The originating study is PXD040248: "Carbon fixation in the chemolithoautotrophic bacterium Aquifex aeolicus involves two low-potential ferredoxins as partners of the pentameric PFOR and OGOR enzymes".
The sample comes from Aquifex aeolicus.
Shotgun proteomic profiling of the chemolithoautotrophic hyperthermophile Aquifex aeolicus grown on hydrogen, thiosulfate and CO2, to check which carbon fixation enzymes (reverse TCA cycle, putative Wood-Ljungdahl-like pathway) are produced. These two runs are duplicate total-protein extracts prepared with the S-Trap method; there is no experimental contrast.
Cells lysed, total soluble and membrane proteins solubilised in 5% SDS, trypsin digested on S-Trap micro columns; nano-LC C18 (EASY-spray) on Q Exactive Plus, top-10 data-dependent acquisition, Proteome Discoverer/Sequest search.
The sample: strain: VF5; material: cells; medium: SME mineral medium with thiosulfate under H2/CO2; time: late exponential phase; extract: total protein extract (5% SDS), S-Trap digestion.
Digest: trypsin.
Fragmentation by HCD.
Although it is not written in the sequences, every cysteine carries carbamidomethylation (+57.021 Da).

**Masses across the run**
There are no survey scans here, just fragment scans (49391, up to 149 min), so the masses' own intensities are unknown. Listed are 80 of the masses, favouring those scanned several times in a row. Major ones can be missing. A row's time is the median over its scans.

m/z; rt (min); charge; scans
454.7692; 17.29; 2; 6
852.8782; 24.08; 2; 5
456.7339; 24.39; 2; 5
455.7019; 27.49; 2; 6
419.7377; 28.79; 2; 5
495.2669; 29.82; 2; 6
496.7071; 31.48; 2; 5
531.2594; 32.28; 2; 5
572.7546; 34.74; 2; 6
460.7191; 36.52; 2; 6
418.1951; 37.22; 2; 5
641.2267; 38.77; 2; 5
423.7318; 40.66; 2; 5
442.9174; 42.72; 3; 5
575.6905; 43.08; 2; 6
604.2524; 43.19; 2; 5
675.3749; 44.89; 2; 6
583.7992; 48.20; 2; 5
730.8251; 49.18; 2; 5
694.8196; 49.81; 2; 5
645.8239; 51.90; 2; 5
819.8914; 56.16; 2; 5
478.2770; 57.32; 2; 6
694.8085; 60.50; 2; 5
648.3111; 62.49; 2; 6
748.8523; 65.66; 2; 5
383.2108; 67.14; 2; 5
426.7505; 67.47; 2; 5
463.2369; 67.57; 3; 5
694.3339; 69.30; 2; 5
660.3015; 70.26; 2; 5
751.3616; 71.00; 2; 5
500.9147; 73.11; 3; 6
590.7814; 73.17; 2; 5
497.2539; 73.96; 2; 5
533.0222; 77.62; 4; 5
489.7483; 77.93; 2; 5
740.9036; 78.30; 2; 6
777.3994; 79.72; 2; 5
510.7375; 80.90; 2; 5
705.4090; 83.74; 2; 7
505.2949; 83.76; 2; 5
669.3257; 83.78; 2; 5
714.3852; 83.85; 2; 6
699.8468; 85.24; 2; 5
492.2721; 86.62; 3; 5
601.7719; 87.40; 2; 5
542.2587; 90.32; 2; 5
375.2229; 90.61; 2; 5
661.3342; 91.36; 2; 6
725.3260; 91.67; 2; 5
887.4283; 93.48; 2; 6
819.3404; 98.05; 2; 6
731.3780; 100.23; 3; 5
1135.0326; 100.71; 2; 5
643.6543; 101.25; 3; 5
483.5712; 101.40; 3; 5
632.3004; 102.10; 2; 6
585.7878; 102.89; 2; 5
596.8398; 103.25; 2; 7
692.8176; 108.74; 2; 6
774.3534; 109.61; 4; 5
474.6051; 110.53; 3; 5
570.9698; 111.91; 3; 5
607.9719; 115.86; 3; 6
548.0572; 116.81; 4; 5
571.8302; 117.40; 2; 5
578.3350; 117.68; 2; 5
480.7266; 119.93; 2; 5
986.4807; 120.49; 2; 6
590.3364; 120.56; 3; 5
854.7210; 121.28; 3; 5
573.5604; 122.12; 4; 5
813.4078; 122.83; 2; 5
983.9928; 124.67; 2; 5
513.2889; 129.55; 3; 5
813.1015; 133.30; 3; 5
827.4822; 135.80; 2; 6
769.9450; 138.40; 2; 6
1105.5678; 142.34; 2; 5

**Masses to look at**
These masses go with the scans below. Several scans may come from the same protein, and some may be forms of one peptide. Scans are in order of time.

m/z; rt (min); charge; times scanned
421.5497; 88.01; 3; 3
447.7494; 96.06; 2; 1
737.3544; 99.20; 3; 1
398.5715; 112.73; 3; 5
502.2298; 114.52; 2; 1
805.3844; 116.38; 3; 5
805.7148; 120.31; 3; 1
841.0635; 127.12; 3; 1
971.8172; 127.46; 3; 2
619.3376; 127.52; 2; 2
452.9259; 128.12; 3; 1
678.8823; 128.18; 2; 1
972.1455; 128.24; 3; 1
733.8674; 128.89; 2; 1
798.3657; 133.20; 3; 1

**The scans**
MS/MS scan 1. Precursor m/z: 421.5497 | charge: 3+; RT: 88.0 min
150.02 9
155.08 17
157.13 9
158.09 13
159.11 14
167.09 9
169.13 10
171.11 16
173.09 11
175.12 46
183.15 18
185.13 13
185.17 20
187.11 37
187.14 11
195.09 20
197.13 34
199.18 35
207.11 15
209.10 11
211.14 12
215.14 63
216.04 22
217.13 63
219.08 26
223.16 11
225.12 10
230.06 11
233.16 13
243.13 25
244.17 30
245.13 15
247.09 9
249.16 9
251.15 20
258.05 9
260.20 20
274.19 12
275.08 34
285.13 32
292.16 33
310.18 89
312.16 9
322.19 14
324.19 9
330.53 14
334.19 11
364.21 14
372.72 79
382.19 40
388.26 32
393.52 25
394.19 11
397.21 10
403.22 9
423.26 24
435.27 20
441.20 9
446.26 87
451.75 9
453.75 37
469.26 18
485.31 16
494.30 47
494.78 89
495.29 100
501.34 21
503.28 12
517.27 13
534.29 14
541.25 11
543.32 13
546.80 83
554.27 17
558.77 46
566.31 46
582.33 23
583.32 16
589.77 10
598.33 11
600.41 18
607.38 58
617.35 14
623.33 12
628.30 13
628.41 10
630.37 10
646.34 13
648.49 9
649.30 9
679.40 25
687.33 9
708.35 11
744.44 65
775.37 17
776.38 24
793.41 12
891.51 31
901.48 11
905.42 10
Interpretation: NCPFHIAIYK
Certainty: 0.99
Ions assigned: y2 at 310.18 | y3 at 423.26 | y4 at 494.30 | y5 at 607.38 | y6 at 744.44 | y6 2+ at 372.72 | y7 at 891.51 | y7 2+ at 446.26 | y8 2+ at 494.78 | b2 at 275.08 | b9 2+ at 558.77 | y2-H2O at 292.16 | y6-NH3 2+ at 364.21 | b2-NH3 at 258.05 | a2 at 247.09 | internal HIA at 322.19 | internal PFH at 382.19 | internal HIAI at 435.27 | internal FHIA at 469.26 | internal PFHIA at 566.31 | internal PFHIAI at 679.40 | y8 2+ iso1 at 495.29

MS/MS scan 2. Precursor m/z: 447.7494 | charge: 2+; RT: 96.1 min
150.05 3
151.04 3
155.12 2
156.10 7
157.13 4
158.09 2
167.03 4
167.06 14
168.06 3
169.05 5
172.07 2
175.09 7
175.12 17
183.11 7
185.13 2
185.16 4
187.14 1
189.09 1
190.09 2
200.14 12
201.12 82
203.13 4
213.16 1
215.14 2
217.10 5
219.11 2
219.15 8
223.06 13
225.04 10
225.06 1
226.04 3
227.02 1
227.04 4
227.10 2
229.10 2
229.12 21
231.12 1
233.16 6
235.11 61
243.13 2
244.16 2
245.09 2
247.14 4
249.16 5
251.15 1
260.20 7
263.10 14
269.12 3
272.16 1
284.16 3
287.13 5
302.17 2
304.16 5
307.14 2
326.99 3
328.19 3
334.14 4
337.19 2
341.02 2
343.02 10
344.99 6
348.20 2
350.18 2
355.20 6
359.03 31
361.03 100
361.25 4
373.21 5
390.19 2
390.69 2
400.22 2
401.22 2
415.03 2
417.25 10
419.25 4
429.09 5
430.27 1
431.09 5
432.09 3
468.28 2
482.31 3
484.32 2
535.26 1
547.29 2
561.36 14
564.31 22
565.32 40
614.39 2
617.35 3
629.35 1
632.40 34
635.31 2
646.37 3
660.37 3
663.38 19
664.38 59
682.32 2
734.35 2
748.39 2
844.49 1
Interpretation: DFALSTLK
Certainty: 0.50
Ions assigned: y2 at 260.20 | y3 at 361.25 | y5 at 561.36 | y6 at 632.40 | b2 at 263.10 | b3 at 334.14 | b6 at 635.31 | b7 at 748.39 | y4-H2O at 430.27 | y6-H2O at 614.39 | b2-H2O at 245.09 | a2 at 235.11

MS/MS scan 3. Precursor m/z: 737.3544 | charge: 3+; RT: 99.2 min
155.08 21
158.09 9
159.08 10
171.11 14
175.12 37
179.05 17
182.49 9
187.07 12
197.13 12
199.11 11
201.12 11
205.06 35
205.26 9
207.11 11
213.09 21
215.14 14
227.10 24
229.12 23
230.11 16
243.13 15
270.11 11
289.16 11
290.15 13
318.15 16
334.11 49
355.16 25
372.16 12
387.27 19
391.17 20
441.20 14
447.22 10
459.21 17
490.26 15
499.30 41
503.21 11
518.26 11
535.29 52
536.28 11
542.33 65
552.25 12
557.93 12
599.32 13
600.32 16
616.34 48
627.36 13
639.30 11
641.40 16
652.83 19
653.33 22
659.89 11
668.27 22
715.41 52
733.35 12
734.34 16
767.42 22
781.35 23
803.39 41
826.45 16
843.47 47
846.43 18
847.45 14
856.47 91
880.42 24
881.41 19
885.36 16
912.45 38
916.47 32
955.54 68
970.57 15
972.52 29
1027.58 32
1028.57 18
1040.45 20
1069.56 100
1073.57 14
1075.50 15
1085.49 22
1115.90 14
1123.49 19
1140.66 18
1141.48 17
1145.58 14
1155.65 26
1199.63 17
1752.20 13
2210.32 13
Interpretation: TQDDAHIVCTPEQVNDVIR
Certainty: 0.99
Ions assigned: y1 at 175.12 | y3 at 387.27 | y5 at 616.34 | y6 at 715.41 | y7 at 843.47 | y8 at 972.52 | y9 at 1069.56 | y9 2+ at 535.29 | b2 at 230.11 | b6 at 668.27 | b7 at 781.35 | b7 2+ at 391.17 | b8 at 880.42 | b9 at 1040.45 | b10 at 1141.48 | y1-NH3 at 158.09 | y5-NH3 at 599.32 | y7-NH3 at 826.45 | b2-NH3 at 213.09 | b10-H2O at 1123.49 | internal PEQ at 355.16

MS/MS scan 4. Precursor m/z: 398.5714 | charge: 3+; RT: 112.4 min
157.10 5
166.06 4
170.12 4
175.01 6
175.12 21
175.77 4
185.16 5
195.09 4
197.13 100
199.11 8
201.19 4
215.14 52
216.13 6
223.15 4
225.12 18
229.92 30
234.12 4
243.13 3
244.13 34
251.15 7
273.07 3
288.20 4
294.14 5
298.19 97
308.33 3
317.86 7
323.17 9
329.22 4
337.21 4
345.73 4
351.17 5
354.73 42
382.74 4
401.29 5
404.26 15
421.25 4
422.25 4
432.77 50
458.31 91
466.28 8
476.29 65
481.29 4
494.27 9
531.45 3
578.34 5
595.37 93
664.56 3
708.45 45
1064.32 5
Interpretation: ELSGVLHGLLR
Certainty: 0.99
Ions assigned: y1 at 175.12 | y2 at 288.20 | y3 at 401.29 | y4 at 458.31 | y5 at 595.37 | y5 2+ at 298.19 | y6 at 708.45 | y6 2+ at 354.73 | y7 2+ at 404.26 | y8 2+ at 432.77 | y9 2+ at 476.29 | y9 3+ at 317.86 | b2 at 243.13 | y5-NH3 at 578.34 | b2-H2O at 225.12 | a2 at 215.14 | internal GV at 157.10 | internal HG at 195.09 | internal LH-CO at 223.15 | internal SGV at 244.13 | internal LH at 251.15 | internal LHGL at 421.25

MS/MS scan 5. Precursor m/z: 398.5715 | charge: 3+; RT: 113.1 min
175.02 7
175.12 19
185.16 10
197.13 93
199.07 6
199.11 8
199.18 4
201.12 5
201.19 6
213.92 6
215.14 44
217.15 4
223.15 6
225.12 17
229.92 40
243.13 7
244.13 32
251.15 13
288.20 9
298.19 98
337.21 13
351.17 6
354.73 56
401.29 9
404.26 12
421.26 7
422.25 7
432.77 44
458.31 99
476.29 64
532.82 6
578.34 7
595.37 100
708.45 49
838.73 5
The same precursor as scan 4. Shared peaks include that scan's y4, y5, y5 2+, y6, y6 2+, y7 2+, y8 2+ and y9 2+.
Interpretation: ELSGVLHGLLR
Certainty: 0.99
Ions assigned: y1 at 175.12 | y2 at 288.20 | y3 at 401.29 | y4 at 458.31 | y5 at 595.37 | y5 2+ at 298.19 | y6 at 708.45 | y6 2+ at 354.73 | y7 2+ at 404.26 | y8 2+ at 432.77 | y9 2+ at 476.29 | b2 at 243.13 | y5-NH3 at 578.34 | b2-H2O at 225.12 | a2 at 215.14 | internal LS at 201.12 | internal LH-CO at 223.15 | internal SGV at 244.13 | internal LH at 251.15 | internal LHGL at 421.26

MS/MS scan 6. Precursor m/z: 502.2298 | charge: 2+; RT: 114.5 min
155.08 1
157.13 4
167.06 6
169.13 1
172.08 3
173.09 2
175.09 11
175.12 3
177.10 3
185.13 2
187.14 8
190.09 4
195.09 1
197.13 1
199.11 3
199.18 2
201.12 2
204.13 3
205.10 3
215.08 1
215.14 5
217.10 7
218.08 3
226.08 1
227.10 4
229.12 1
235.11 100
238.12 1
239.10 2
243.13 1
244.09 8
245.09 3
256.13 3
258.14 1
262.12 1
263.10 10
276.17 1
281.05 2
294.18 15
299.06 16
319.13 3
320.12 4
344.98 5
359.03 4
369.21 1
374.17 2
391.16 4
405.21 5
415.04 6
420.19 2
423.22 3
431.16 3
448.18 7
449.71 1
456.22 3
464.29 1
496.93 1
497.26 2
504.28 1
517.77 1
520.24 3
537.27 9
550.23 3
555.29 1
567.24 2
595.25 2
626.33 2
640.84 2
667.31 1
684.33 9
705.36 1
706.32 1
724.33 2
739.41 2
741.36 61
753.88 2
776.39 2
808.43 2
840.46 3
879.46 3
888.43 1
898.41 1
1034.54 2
Interpretation: DFGFNEFK
Certainty: 0.99
Ions assigned: y2 at 294.18 | y3 at 423.22 | y4 at 537.27 | y5 at 684.33 | y6 at 741.36 | y7 at 888.43 | b2 at 263.10 | b3 at 320.12 | y2-H2O at 276.17 | y3-H2O at 405.21 | y4-NH3 at 520.24 | y5-NH3 at 667.31 | y6-NH3 at 724.33 | b2-H2O at 245.09 | a2 at 235.11 | internal FG-CO at 177.10 | internal FG at 205.10 | internal NE-H2O at 226.08 | internal NE at 244.09 | internal FN at 262.12 | internal FNE at 391.16 | internal GFNE at 448.18

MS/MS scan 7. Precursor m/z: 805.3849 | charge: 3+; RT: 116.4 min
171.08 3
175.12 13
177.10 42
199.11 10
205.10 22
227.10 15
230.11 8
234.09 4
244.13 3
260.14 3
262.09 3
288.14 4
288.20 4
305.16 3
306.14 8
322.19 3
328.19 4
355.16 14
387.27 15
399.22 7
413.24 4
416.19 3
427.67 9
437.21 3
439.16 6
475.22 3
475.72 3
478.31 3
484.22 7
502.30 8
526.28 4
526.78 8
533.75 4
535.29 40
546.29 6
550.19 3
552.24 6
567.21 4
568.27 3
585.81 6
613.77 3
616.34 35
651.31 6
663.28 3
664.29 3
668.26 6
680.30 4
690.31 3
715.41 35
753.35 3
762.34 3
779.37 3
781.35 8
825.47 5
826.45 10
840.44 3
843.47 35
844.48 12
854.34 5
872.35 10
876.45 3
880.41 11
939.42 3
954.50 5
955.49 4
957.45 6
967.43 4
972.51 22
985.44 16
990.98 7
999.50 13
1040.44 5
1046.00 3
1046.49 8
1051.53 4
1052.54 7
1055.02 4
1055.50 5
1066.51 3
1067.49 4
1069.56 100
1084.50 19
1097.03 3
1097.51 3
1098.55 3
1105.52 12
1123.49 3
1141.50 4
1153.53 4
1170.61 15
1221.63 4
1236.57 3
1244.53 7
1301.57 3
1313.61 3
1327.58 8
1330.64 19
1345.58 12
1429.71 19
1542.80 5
Compared with scan 3, the neutral mass is about 204.09 Da heavier. Recurring here: that scan's y1, y3, y5, y6, y7, y8, y9 and y9 2+. Shifted by that mass: scan 3's b6 to 872.35 (b8 here), b7 to 985.44 (b9 here), b8 to 1084.50 (b10 here), b9 to 1244.53 (b11 here), b10 to 1345.58 (b12 here).
Interpretation: GFTQDDAHIVCTPEQVNDVIR
Certainty: 0.99
Ions assigned: y1 at 175.12 | y2 at 288.20 | y3 at 387.27 | y4 at 502.30 | y5 at 616.34 | y6 at 715.41 | y7 at 843.47 | y8 at 972.51 | y9 at 1069.56 | y9 2+ at 535.29 | y10 at 1170.61 | y10 2+ at 585.81 | y11 at 1330.64 | y12 at 1429.71 | y13 at 1542.80 | y17 2+ at 990.98 | y19 2+ at 1105.52 | b2 at 205.10 | b3 at 306.14 | b8 at 872.35 | b9 at 985.44 | b10 at 1084.50 | b11 at 1244.53 | b12 at 1345.58 | y7-NH3 at 826.45 | y7-H2O 2+ at 413.24 | y8-H2O at 954.50 | y8-NH3 at 955.49 | y9-NH3 at 1052.54 | y9-H2O 2+ at 526.28 | y9-NH3 2+ at 526.78 | y11-NH3 at 1313.61 | y18-H2O 2+ at 1046.00 | y18-NH3 2+ at 1046.49 | b3-H2O at 288.14 | b4-H2O at 416.19 | b8-H2O at 854.34 | b8-H2O 2+ at 427.67 | b9-H2O at 967.43 | b9-H2O 2+ at 484.22 | b10-H2O 2+ at 533.75 | b11-H2O 2+ at 613.77 | b12-H2O at 1327.58 | b12-H2O 2+ at 664.29 | a2 at 177.10 | a9 at 957.45 | internal TP at 199.11 | internal PE at 227.10 | internal TQ at 230.11 | internal CT-CO at 234.09 | internal CT at 262.09 | internal AHI at 322.19 | internal DVI at 328.19 | internal PEQ at 355.16 | internal DAHI at 437.21 | internal DDAH at 439.16

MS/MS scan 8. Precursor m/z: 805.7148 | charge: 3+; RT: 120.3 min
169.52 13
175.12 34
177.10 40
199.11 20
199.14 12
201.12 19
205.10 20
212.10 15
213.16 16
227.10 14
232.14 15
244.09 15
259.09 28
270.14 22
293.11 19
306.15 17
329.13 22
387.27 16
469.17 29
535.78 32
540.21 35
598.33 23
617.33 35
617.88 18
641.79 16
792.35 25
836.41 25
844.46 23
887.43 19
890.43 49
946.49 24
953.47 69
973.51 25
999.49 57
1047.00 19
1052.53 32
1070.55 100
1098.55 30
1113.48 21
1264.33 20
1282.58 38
Relative to scan 7, the neutral mass is about 0.99 Da heavier. The peaks in common include that scan's b2, b3, y1 and y3. Moved by the same mass, divided by the ion's charge: scan 7's y5 to 617.33, y7 to 844.46, y8 to 973.51, y9 to 1070.55, y9 2+ to 535.78.
Interpretation: GFTQDDAHIVCTPEQVN(+0.98)DVIR
Certainty: 0.85
Ions assigned: y1 at 175.12 | y3 at 387.27 | y5 at 617.33 | y7 at 844.46 | y8 at 973.51 | y9 at 1070.55 | y9 2+ at 535.78 | b2 at 205.10 | b3 at 306.15 | y9-H2O at 1052.53 | y18-NH3 2+ at 1047.00 | a2 at 177.10

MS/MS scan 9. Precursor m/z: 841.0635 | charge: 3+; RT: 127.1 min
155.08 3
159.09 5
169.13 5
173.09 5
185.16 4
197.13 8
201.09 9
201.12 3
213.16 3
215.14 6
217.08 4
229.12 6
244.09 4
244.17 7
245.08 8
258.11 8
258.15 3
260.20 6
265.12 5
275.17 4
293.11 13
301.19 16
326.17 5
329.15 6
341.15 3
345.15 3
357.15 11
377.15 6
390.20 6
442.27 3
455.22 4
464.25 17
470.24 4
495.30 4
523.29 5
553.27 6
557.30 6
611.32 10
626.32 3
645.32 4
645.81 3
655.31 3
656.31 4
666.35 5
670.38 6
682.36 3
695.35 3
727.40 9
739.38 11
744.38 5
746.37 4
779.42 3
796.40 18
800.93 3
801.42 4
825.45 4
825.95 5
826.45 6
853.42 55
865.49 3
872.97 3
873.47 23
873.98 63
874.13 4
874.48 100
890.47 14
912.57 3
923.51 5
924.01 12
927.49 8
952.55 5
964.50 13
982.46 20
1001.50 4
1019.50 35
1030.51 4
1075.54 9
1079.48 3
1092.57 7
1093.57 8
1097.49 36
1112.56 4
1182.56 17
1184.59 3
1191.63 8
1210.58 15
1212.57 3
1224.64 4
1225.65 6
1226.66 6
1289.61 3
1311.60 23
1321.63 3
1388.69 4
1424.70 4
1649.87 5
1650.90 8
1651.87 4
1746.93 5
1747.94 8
Interpretation: KAIEDLGYEYEIDEGGGAFYGPK
Certainty: 0.99
Ions assigned: y2 at 244.17 | y3 at 301.19 | y4 at 464.25 | y5 at 611.32 | y6 at 682.36 | y7 at 739.38 | y8 at 796.40 | y9 at 853.42 | y10 at 982.46 | y11 at 1097.49 | y12 at 1210.58 | b4 at 442.27 | b5 at 557.30 | b6 at 670.38 | b7 at 727.40 | b8 at 890.47 | b9 at 1019.50 | b10 at 1182.56 | b11 at 1311.60 | b11 2+ at 656.31 | b12 at 1424.70 | y11-H2O at 1079.48 | y13-H2O at 1321.63 | b9-H2O at 1001.50 | internal EGG at 244.09

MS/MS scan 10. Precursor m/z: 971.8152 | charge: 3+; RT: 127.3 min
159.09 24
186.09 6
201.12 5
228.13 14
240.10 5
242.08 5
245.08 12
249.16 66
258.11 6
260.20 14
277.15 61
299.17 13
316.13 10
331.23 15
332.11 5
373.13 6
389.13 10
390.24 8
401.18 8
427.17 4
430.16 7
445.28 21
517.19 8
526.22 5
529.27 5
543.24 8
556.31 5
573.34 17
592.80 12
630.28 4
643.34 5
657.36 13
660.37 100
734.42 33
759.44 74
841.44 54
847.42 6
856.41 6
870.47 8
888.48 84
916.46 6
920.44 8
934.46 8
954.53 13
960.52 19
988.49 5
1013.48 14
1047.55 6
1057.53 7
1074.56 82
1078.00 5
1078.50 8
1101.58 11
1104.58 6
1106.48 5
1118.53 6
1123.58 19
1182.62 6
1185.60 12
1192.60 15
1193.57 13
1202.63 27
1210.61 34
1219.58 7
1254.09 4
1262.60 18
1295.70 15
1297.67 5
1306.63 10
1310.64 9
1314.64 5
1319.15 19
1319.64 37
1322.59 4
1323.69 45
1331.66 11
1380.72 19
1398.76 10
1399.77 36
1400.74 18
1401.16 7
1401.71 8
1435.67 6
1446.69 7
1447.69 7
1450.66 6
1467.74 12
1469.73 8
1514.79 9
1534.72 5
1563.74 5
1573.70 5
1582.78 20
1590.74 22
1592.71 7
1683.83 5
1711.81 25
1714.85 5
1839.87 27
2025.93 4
Interpretation: IYLSTRPEYSIGSDEQWEVSQNALK
Certainty: 0.99
Ions assigned: y2 at 260.20 | y3 at 331.23 | y4 at 445.28 | y5 at 573.34 | y6 at 660.37 | y7 at 759.44 | y8 at 888.48 | y9 at 1074.56 | y10 at 1202.63 | y11 at 1331.66 | y12 at 1446.69 | y14 at 1590.74 | y22 2+ at 1262.60 | y23 2+ at 1319.15 | b2 at 277.15 | b3 at 390.24 | b6 at 734.42 | b8 at 960.52 | b9 at 1123.58 | b10 at 1210.61 | b11 at 1323.69 | b12 at 1380.72 | b13 at 1467.74 | b14 at 1582.78 | b15 at 1711.81 | b15 2+ at 856.41 | b16 at 1839.87 | b16 2+ at 920.44 | b17 at 2025.93 | b17 2+ at 1013.48 | b18 2+ at 1078.00 | y5-NH3 at 556.31 | y6-NH3 at 643.34 | y8-H2O at 870.47 | y9-NH3 at 1057.53 | y9-NH3 2+ at 529.27 | y10-NH3 at 1185.60 | y10-H2O 2+ at 592.80 | y11-NH3 at 1314.64 | y14-NH3 at 1573.70 | y22-NH3 2+ at 1254.09 | y23-NH3 2+ at 1310.64 | b10-H2O at 1192.60 | b19-H2O 2+ at 1118.53 | a2 at 249.16 | a10 at 1182.62 | a11 at 1295.70 | a15 at 1683.83 | internal NA at 186.09 | internal LS at 201.12 | internal EQ-H2O at 240.10 | internal DE at 245.08 | internal EQ at 258.11 | internal WE at 316.13 | internal SDE at 332.11 | internal DEQ at 373.13 | internal GSDE at 389.13 | internal SQNA at 401.18 | Imm-W at 159.09 | b18 2+ iso1 at 1078.50 | y12 iso1 at 1447.69
Another precursor seems to contribute: INAEDPVTFIPSPGQVEK (2+), giving b2 at 228.13 | b3 at 299.17 | b5 at 543.24 | y6 at 657.36 | y8 at 841.44 | y9 at 954.53 | y13 at 1398.76

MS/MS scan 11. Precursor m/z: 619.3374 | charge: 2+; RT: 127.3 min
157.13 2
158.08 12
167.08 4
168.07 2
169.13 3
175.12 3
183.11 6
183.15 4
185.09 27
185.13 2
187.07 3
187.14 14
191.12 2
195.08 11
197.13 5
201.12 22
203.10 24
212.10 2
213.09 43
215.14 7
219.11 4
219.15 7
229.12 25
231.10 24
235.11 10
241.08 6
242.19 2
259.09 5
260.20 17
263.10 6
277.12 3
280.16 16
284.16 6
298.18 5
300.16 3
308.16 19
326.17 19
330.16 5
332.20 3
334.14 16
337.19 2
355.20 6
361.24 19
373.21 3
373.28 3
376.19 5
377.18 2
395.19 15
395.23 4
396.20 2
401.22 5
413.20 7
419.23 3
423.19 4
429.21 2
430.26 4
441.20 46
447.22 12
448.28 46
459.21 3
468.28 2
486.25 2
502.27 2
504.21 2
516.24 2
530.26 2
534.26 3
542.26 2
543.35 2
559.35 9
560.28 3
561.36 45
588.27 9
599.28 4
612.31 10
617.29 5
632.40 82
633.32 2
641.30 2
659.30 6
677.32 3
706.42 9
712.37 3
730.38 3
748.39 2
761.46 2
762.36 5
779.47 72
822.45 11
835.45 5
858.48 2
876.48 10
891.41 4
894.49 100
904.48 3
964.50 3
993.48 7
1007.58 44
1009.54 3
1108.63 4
Interpretation: ETLDFALSTLK
Certainty: 0.99
Ions assigned: y2 at 260.20 | y3 at 361.24 | y4 at 448.28 | y5 at 561.36 | y6 at 632.40 | y7 at 779.47 | y8 at 894.49 | y9 at 1007.58 | y10 at 1108.63 | b2 at 231.10 | b4 at 459.21 | b6 at 677.32 | y2-H2O at 242.19 | y4-H2O at 430.26 | y5-H2O at 543.35 | y7-H2O at 761.46 | y8-H2O at 876.48 | b2-H2O at 213.09 | b3-H2O at 326.17 | b4-H2O at 441.20 | b5-H2O at 588.27 | b6-H2O at 659.30 | a2 at 203.10 | internal AL-CO at 157.13 | internal LS-H2O at 183.11 | internal AL at 185.13 | internal TL-CO at 187.14 | internal FA-CO at 191.12 | internal TL-H2O at 197.13 | internal LS at 201.12 | internal TL at 215.14 | internal FA at 219.11 | internal LD at 229.12 | internal DF-CO at 235.11 | internal DF at 263.10 | internal TLD at 330.16 | internal FAL at 332.20 | internal DFA at 334.14 | internal ALST at 373.21 | internal LDF at 376.19 | internal FALS at 419.23 | internal LDFA at 447.22
Another precursor seems to contribute: KEEVFEEEEFGELLK (3+), giving y3 at 373.28 | b4 at 486.25 | y5 at 559.35 | b5 at 633.32 | y6 at 706.42 | y7 at 835.45 | b7 at 891.41 | y8 at 964.50

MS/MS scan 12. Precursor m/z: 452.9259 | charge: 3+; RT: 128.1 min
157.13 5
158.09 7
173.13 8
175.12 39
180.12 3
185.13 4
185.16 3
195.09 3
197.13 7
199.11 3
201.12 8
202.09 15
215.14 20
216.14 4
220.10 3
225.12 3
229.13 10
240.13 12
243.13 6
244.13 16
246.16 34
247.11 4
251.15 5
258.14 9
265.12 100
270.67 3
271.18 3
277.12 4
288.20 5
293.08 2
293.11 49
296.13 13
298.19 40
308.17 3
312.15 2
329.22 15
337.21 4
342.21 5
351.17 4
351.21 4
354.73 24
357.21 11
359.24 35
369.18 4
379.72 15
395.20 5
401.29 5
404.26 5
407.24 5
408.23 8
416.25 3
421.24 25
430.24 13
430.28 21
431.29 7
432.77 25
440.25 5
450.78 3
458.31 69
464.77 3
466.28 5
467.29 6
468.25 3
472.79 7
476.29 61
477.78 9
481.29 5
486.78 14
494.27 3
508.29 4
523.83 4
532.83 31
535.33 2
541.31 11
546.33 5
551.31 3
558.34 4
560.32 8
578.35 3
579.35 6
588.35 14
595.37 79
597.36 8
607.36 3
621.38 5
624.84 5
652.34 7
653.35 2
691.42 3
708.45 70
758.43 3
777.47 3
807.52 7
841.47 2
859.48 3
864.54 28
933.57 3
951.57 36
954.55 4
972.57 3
Relative to scan 5, this peptide measures about 163.06 Da heavier. Recurring here: scan 5's y4, y5, y5 2+, y6, y6 2+, y7 2+, y8 2+ and y9 2+.
Interpretation: YELSGVLHGLLR
Certainty: 0.99
Ions assigned: y1 at 175.12 | y2 at 288.20 | y3 at 401.29 | y4 at 458.31 | y5 at 595.37 | y5 2+ at 298.19 | y6 at 708.45 | y6 2+ at 354.73 | y7 at 807.52 | y7 2+ at 404.26 | y8 at 864.54 | y8 2+ at 432.77 | y9 at 951.57 | y9 2+ at 476.29 | y10 2+ at 532.83 | y11 2+ at 597.36 | b2 at 293.11 | y1-NH3 at 158.09 | y2-NH3 at 271.18 | y5-NH3 at 578.35 | y6-NH3 at 691.42 | y9-H2O 2+ at 467.29 | y10-H2O 2+ at 523.83 | y11-H2O 2+ at 588.35 | a2 at 265.12 | internal LS-CO at 173.13 | internal HG at 195.09 | internal LS at 201.12 | internal EL-CO at 215.14 | internal EL-H2O at 225.12 | internal LSG-H2O at 240.13 | internal EL at 243.13 | internal SGV at 244.13 | internal LH at 251.15 | internal LSG at 258.14 | internal LHG at 308.17 | internal LSGV at 357.21 | internal GVLH at 407.24
Another precursor seems to contribute: TGHVLLHTLFEQALAR (4+), giving y2 at 246.16 | b3 at 296.13 | y3 at 359.24 | b4 at 395.20 | y4 at 430.28 | b5 at 508.29 | y5 at 558.34 | b6 at 621.38 | b7 at 758.43 | b8 at 859.48 | b9 at 972.57

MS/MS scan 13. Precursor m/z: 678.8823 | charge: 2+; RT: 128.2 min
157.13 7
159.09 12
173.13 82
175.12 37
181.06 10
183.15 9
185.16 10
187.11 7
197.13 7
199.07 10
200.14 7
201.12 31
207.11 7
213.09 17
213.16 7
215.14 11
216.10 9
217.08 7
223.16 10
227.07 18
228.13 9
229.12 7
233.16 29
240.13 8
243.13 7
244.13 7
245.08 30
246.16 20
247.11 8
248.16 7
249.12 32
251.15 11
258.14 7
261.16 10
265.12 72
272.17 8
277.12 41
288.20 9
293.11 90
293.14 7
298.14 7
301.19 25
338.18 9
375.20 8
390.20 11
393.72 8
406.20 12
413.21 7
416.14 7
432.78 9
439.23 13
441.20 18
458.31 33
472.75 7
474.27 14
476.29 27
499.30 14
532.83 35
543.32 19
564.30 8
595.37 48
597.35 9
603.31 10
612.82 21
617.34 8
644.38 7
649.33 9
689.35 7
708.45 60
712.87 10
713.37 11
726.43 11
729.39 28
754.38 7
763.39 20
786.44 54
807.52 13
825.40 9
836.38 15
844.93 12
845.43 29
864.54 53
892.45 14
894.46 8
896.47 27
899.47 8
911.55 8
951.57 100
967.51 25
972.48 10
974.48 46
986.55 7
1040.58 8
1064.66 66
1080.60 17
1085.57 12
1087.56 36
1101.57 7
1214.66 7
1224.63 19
Same neutral mass as scan 12, in a different charge state and at about the same time. Shared peaks include scan 12's y6, y7, y8, y8 2+, y9, y9 2+, y10 2+ and y11 2+.
Interpretation: YELSGVLHGLLR
Certainty: 0.99
Ions assigned: y1 at 175.12 | y2 at 288.20 | y4 at 458.31 | y5 at 595.37 | y6 at 708.45 | y7 at 807.52 | y8 at 864.54 | y8 2+ at 432.78 | y9 at 951.57 | y9 2+ at 476.29 | y10 at 1064.66 | y10 2+ at 532.83 | y11 2+ at 597.35 | b2 at 293.11 | b3 at 406.20 | b6 at 649.33 | a2 at 265.12 | internal LSG-H2O at 240.13 | internal SGV at 244.13 | internal LSG at 258.14

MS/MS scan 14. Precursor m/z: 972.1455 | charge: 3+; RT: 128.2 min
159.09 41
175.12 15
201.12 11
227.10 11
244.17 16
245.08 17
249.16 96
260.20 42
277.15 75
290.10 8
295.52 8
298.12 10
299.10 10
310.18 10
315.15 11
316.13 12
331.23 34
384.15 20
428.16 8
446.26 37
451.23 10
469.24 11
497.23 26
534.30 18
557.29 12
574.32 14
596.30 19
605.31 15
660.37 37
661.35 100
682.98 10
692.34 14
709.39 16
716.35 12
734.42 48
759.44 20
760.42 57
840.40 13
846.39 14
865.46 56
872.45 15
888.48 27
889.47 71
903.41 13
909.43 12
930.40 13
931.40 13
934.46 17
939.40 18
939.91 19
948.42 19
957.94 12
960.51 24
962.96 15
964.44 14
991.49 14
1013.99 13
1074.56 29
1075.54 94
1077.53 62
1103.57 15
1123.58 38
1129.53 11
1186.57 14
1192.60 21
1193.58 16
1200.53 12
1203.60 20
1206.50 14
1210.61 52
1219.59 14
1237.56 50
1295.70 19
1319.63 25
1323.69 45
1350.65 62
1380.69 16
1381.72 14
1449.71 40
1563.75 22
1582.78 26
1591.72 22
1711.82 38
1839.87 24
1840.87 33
Relative to scan 10, this peptide measures about 0.99 Da heavier. Recurring here: scan 10's b9, b10, b11, b14, b15, b16, y2 and y3. Shifted by that mass: scan 10's y4 to 446.26, y5 to 574.32, y6 to 661.35, y7 to 760.42, y8 to 889.47.
Interpretation: IYLSTRPEYSIGSDEQWEVSQN(+0.98)ALK
Certainty: 0.98
Ions assigned: y2 at 260.20 | y3 at 331.23 | y4 at 446.26 | y5 at 574.32 | y6 at 661.35 | y7 at 760.42 | y8 at 889.47 | y9 at 1075.54 | y10 at 1203.60 | y14 at 1591.72 | y21 2+ at 1219.59 | y23 2+ at 1319.63 | b2 at 277.15 | b6 at 734.42 | b8 at 960.51 | b9 at 1123.58 | b10 at 1210.61 | b11 at 1323.69 | b14 at 1582.78 | b15 at 1711.82 | b16 at 1839.87 | y5-NH3 at 557.29 | y10-NH3 at 1186.57 | b10-H2O at 1192.60 | b10-NH3 at 1193.58 | a2 at 249.16 | a11 at 1295.70 | internal LS at 201.12 | internal PE at 227.10 | internal DE at 245.08 | internal WE-H2O at 298.12 | internal QW at 315.15 | internal WE at 316.13 | Imm-W at 159.09 | b16 iso1 at 1840.87

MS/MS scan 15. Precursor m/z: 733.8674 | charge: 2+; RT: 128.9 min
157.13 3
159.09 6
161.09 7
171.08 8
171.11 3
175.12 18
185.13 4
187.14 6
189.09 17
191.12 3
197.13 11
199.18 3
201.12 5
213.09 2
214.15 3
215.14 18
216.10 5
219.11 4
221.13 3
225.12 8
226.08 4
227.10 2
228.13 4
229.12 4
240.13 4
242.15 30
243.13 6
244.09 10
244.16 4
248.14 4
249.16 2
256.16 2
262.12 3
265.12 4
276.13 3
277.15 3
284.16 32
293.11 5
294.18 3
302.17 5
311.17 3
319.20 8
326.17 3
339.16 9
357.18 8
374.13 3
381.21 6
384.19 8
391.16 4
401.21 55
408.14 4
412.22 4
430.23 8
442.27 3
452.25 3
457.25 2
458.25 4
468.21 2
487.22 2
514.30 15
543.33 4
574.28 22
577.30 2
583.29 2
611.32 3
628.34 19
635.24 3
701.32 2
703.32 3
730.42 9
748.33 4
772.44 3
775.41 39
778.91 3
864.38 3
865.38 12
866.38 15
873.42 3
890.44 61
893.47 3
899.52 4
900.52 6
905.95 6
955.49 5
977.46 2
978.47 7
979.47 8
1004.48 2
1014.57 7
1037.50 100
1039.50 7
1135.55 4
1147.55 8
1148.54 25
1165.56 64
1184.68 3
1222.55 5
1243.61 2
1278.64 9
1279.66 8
Interpretation: STIQFDFNLPER
Certainty: 0.99
Ions assigned: y1 at 175.12 | y3 at 401.21 | y4 at 514.30 | y5 at 628.34 | y6 at 775.41 | y7 at 890.44 | y8 at 1037.50 | y9 at 1165.56 | y9 2+ at 583.29 | y10 at 1278.64 | b2 at 189.09 | b3 at 302.17 | b4 at 430.23 | b5 at 577.30 | y3-NH3 at 384.19 | y5-NH3 at 611.32 | y9-H2O at 1147.55 | y9-NH3 at 1148.54 | y9-H2O 2+ at 574.28 | b2-H2O at 171.08 | b3-H2O at 284.16 | b4-H2O at 412.22 | a2 at 161.09 | internal TI-CO at 187.14 | internal TI-H2O at 197.13 | internal IQ-CO at 214.15 | internal TI at 215.14 | internal PE at 227.10 | internal NL at 228.13 | internal IQ at 242.15 | internal QF-CO at 248.14 | internal FN at 262.12 | internal QF at 276.13 | internal QFD at 391.16

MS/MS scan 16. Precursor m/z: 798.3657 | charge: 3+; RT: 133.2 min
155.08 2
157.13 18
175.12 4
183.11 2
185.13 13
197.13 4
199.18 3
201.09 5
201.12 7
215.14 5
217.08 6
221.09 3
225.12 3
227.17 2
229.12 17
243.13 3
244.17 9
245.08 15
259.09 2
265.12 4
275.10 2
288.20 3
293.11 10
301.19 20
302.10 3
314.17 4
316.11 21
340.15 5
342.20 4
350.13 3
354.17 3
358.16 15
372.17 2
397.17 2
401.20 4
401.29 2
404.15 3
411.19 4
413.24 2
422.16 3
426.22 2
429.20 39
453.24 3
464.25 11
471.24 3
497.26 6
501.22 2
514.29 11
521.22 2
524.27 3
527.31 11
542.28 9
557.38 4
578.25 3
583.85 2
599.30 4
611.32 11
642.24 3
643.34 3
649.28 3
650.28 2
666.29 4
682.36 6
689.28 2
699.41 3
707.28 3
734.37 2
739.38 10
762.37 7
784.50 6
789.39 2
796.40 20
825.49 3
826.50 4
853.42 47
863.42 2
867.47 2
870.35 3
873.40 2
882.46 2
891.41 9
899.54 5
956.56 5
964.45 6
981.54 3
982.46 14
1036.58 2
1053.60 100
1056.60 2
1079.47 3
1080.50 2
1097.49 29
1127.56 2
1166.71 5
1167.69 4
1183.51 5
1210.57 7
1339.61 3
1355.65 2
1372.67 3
Relative to scan 9, this peptide measures about 128.09 Da lighter. Shared peaks include that scan's y5, y6, y7, y8, y9, y10, y11 and y12. Moved by the same mass: that scan's b4 to 314.17 (b3 here), b5 to 429.20 (b4 here), b6 to 542.28 (b5 here), b7 to 599.30 (b6 here), b8 to 762.37 (b7 here).
Interpretation: AIEDLGYEYEIDEGGGAFYGPK
Certainty: 0.99
Ions assigned: y2 at 244.17 | y3 at 301.19 | y4 at 464.25 | y5 at 611.32 | y6 at 682.36 | y7 at 739.38 | y8 at 796.40 | y9 at 853.42 | y10 at 982.46 | y11 at 1097.49 | y12 at 1210.57 | y13 at 1339.61 | b2 at 185.13 | b3 at 314.17 | b4 at 429.20 | b5 at 542.28 | b6 at 599.30 | b7 at 762.37 | b8 at 891.41 | b10 at 1183.51 | y10-H2O at 964.45 | y11-H2O at 1079.47 | b4-H2O at 411.19 | b5-H2O at 524.27 | b8-H2O at 873.40 | a2 at 157.13 | a4 at 401.20 | a5 at 514.29 | a7 at 734.37 | a8 at 863.42 | internal GP at 155.08 | internal DL-CO at 201.12 | internal IE-CO at 215.14 | internal ED-CO at 217.08 | internal GY at 221.09 | internal IE-H2O at 225.12 | internal DL at 229.12 | internal IE at 243.13 | internal ED at 245.08 | internal YE-CO at 265.12 | internal YE-H2O at 275.10 | internal YE at 293.11 | internal DEG at 302.10 | internal IED-H2O at 340.15 | internal GYE at 350.13 | internal IED at 358.16 | internal EYE-H2O at 404.15 | internal EYE at 422.16 | internal IEDL at 471.24 | internal YEID at 521.22

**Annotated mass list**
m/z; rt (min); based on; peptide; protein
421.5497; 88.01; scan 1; NCPFHIAIYK; thrS
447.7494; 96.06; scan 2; DFALSTLK (only a guess); thrS, if the peptide is right
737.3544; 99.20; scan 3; TQDDAHIVCTPEQVNDVIR; thrS
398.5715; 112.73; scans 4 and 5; ELSGVLHGLLR; thrS
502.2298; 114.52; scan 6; DFGFNEFK; thrS
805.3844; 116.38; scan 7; GFTQDDAHIVCTPEQVNDVIR; thrS
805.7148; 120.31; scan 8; GFTQDDAHIVCTPEQVN(+0.98)DVIR; thrS
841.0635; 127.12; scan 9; KAIEDLGYEYEIDEGGGAFYGPK; thrS
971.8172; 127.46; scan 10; IYLSTRPEYSIGSDEQWEVSQNALK; thrS
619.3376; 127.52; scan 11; ETLDFALSTLK; thrS
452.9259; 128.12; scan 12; YELSGVLHGLLR; thrS
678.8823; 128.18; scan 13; YELSGVLHGLLR; thrS
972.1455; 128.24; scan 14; IYLSTRPEYSIGSDEQWEVSQN(+0.98)ALK; thrS
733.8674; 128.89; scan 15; STIQFDFNLPER; thrS
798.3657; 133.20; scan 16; AIEDLGYEYEIDEGGGAFYGPK; thrS

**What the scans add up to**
- Scans 1, 3, 4, 5, 6, 7, 8, 9, 10, 11, 12, 13, 14, 15 and 16: 11 peptides of Threonine--tRNA ligase (thrS, O67583). These scans cover residues 335-344, 366-377, 380-467 and 483-494 of its 638 residues. Scan 2 may belong here too.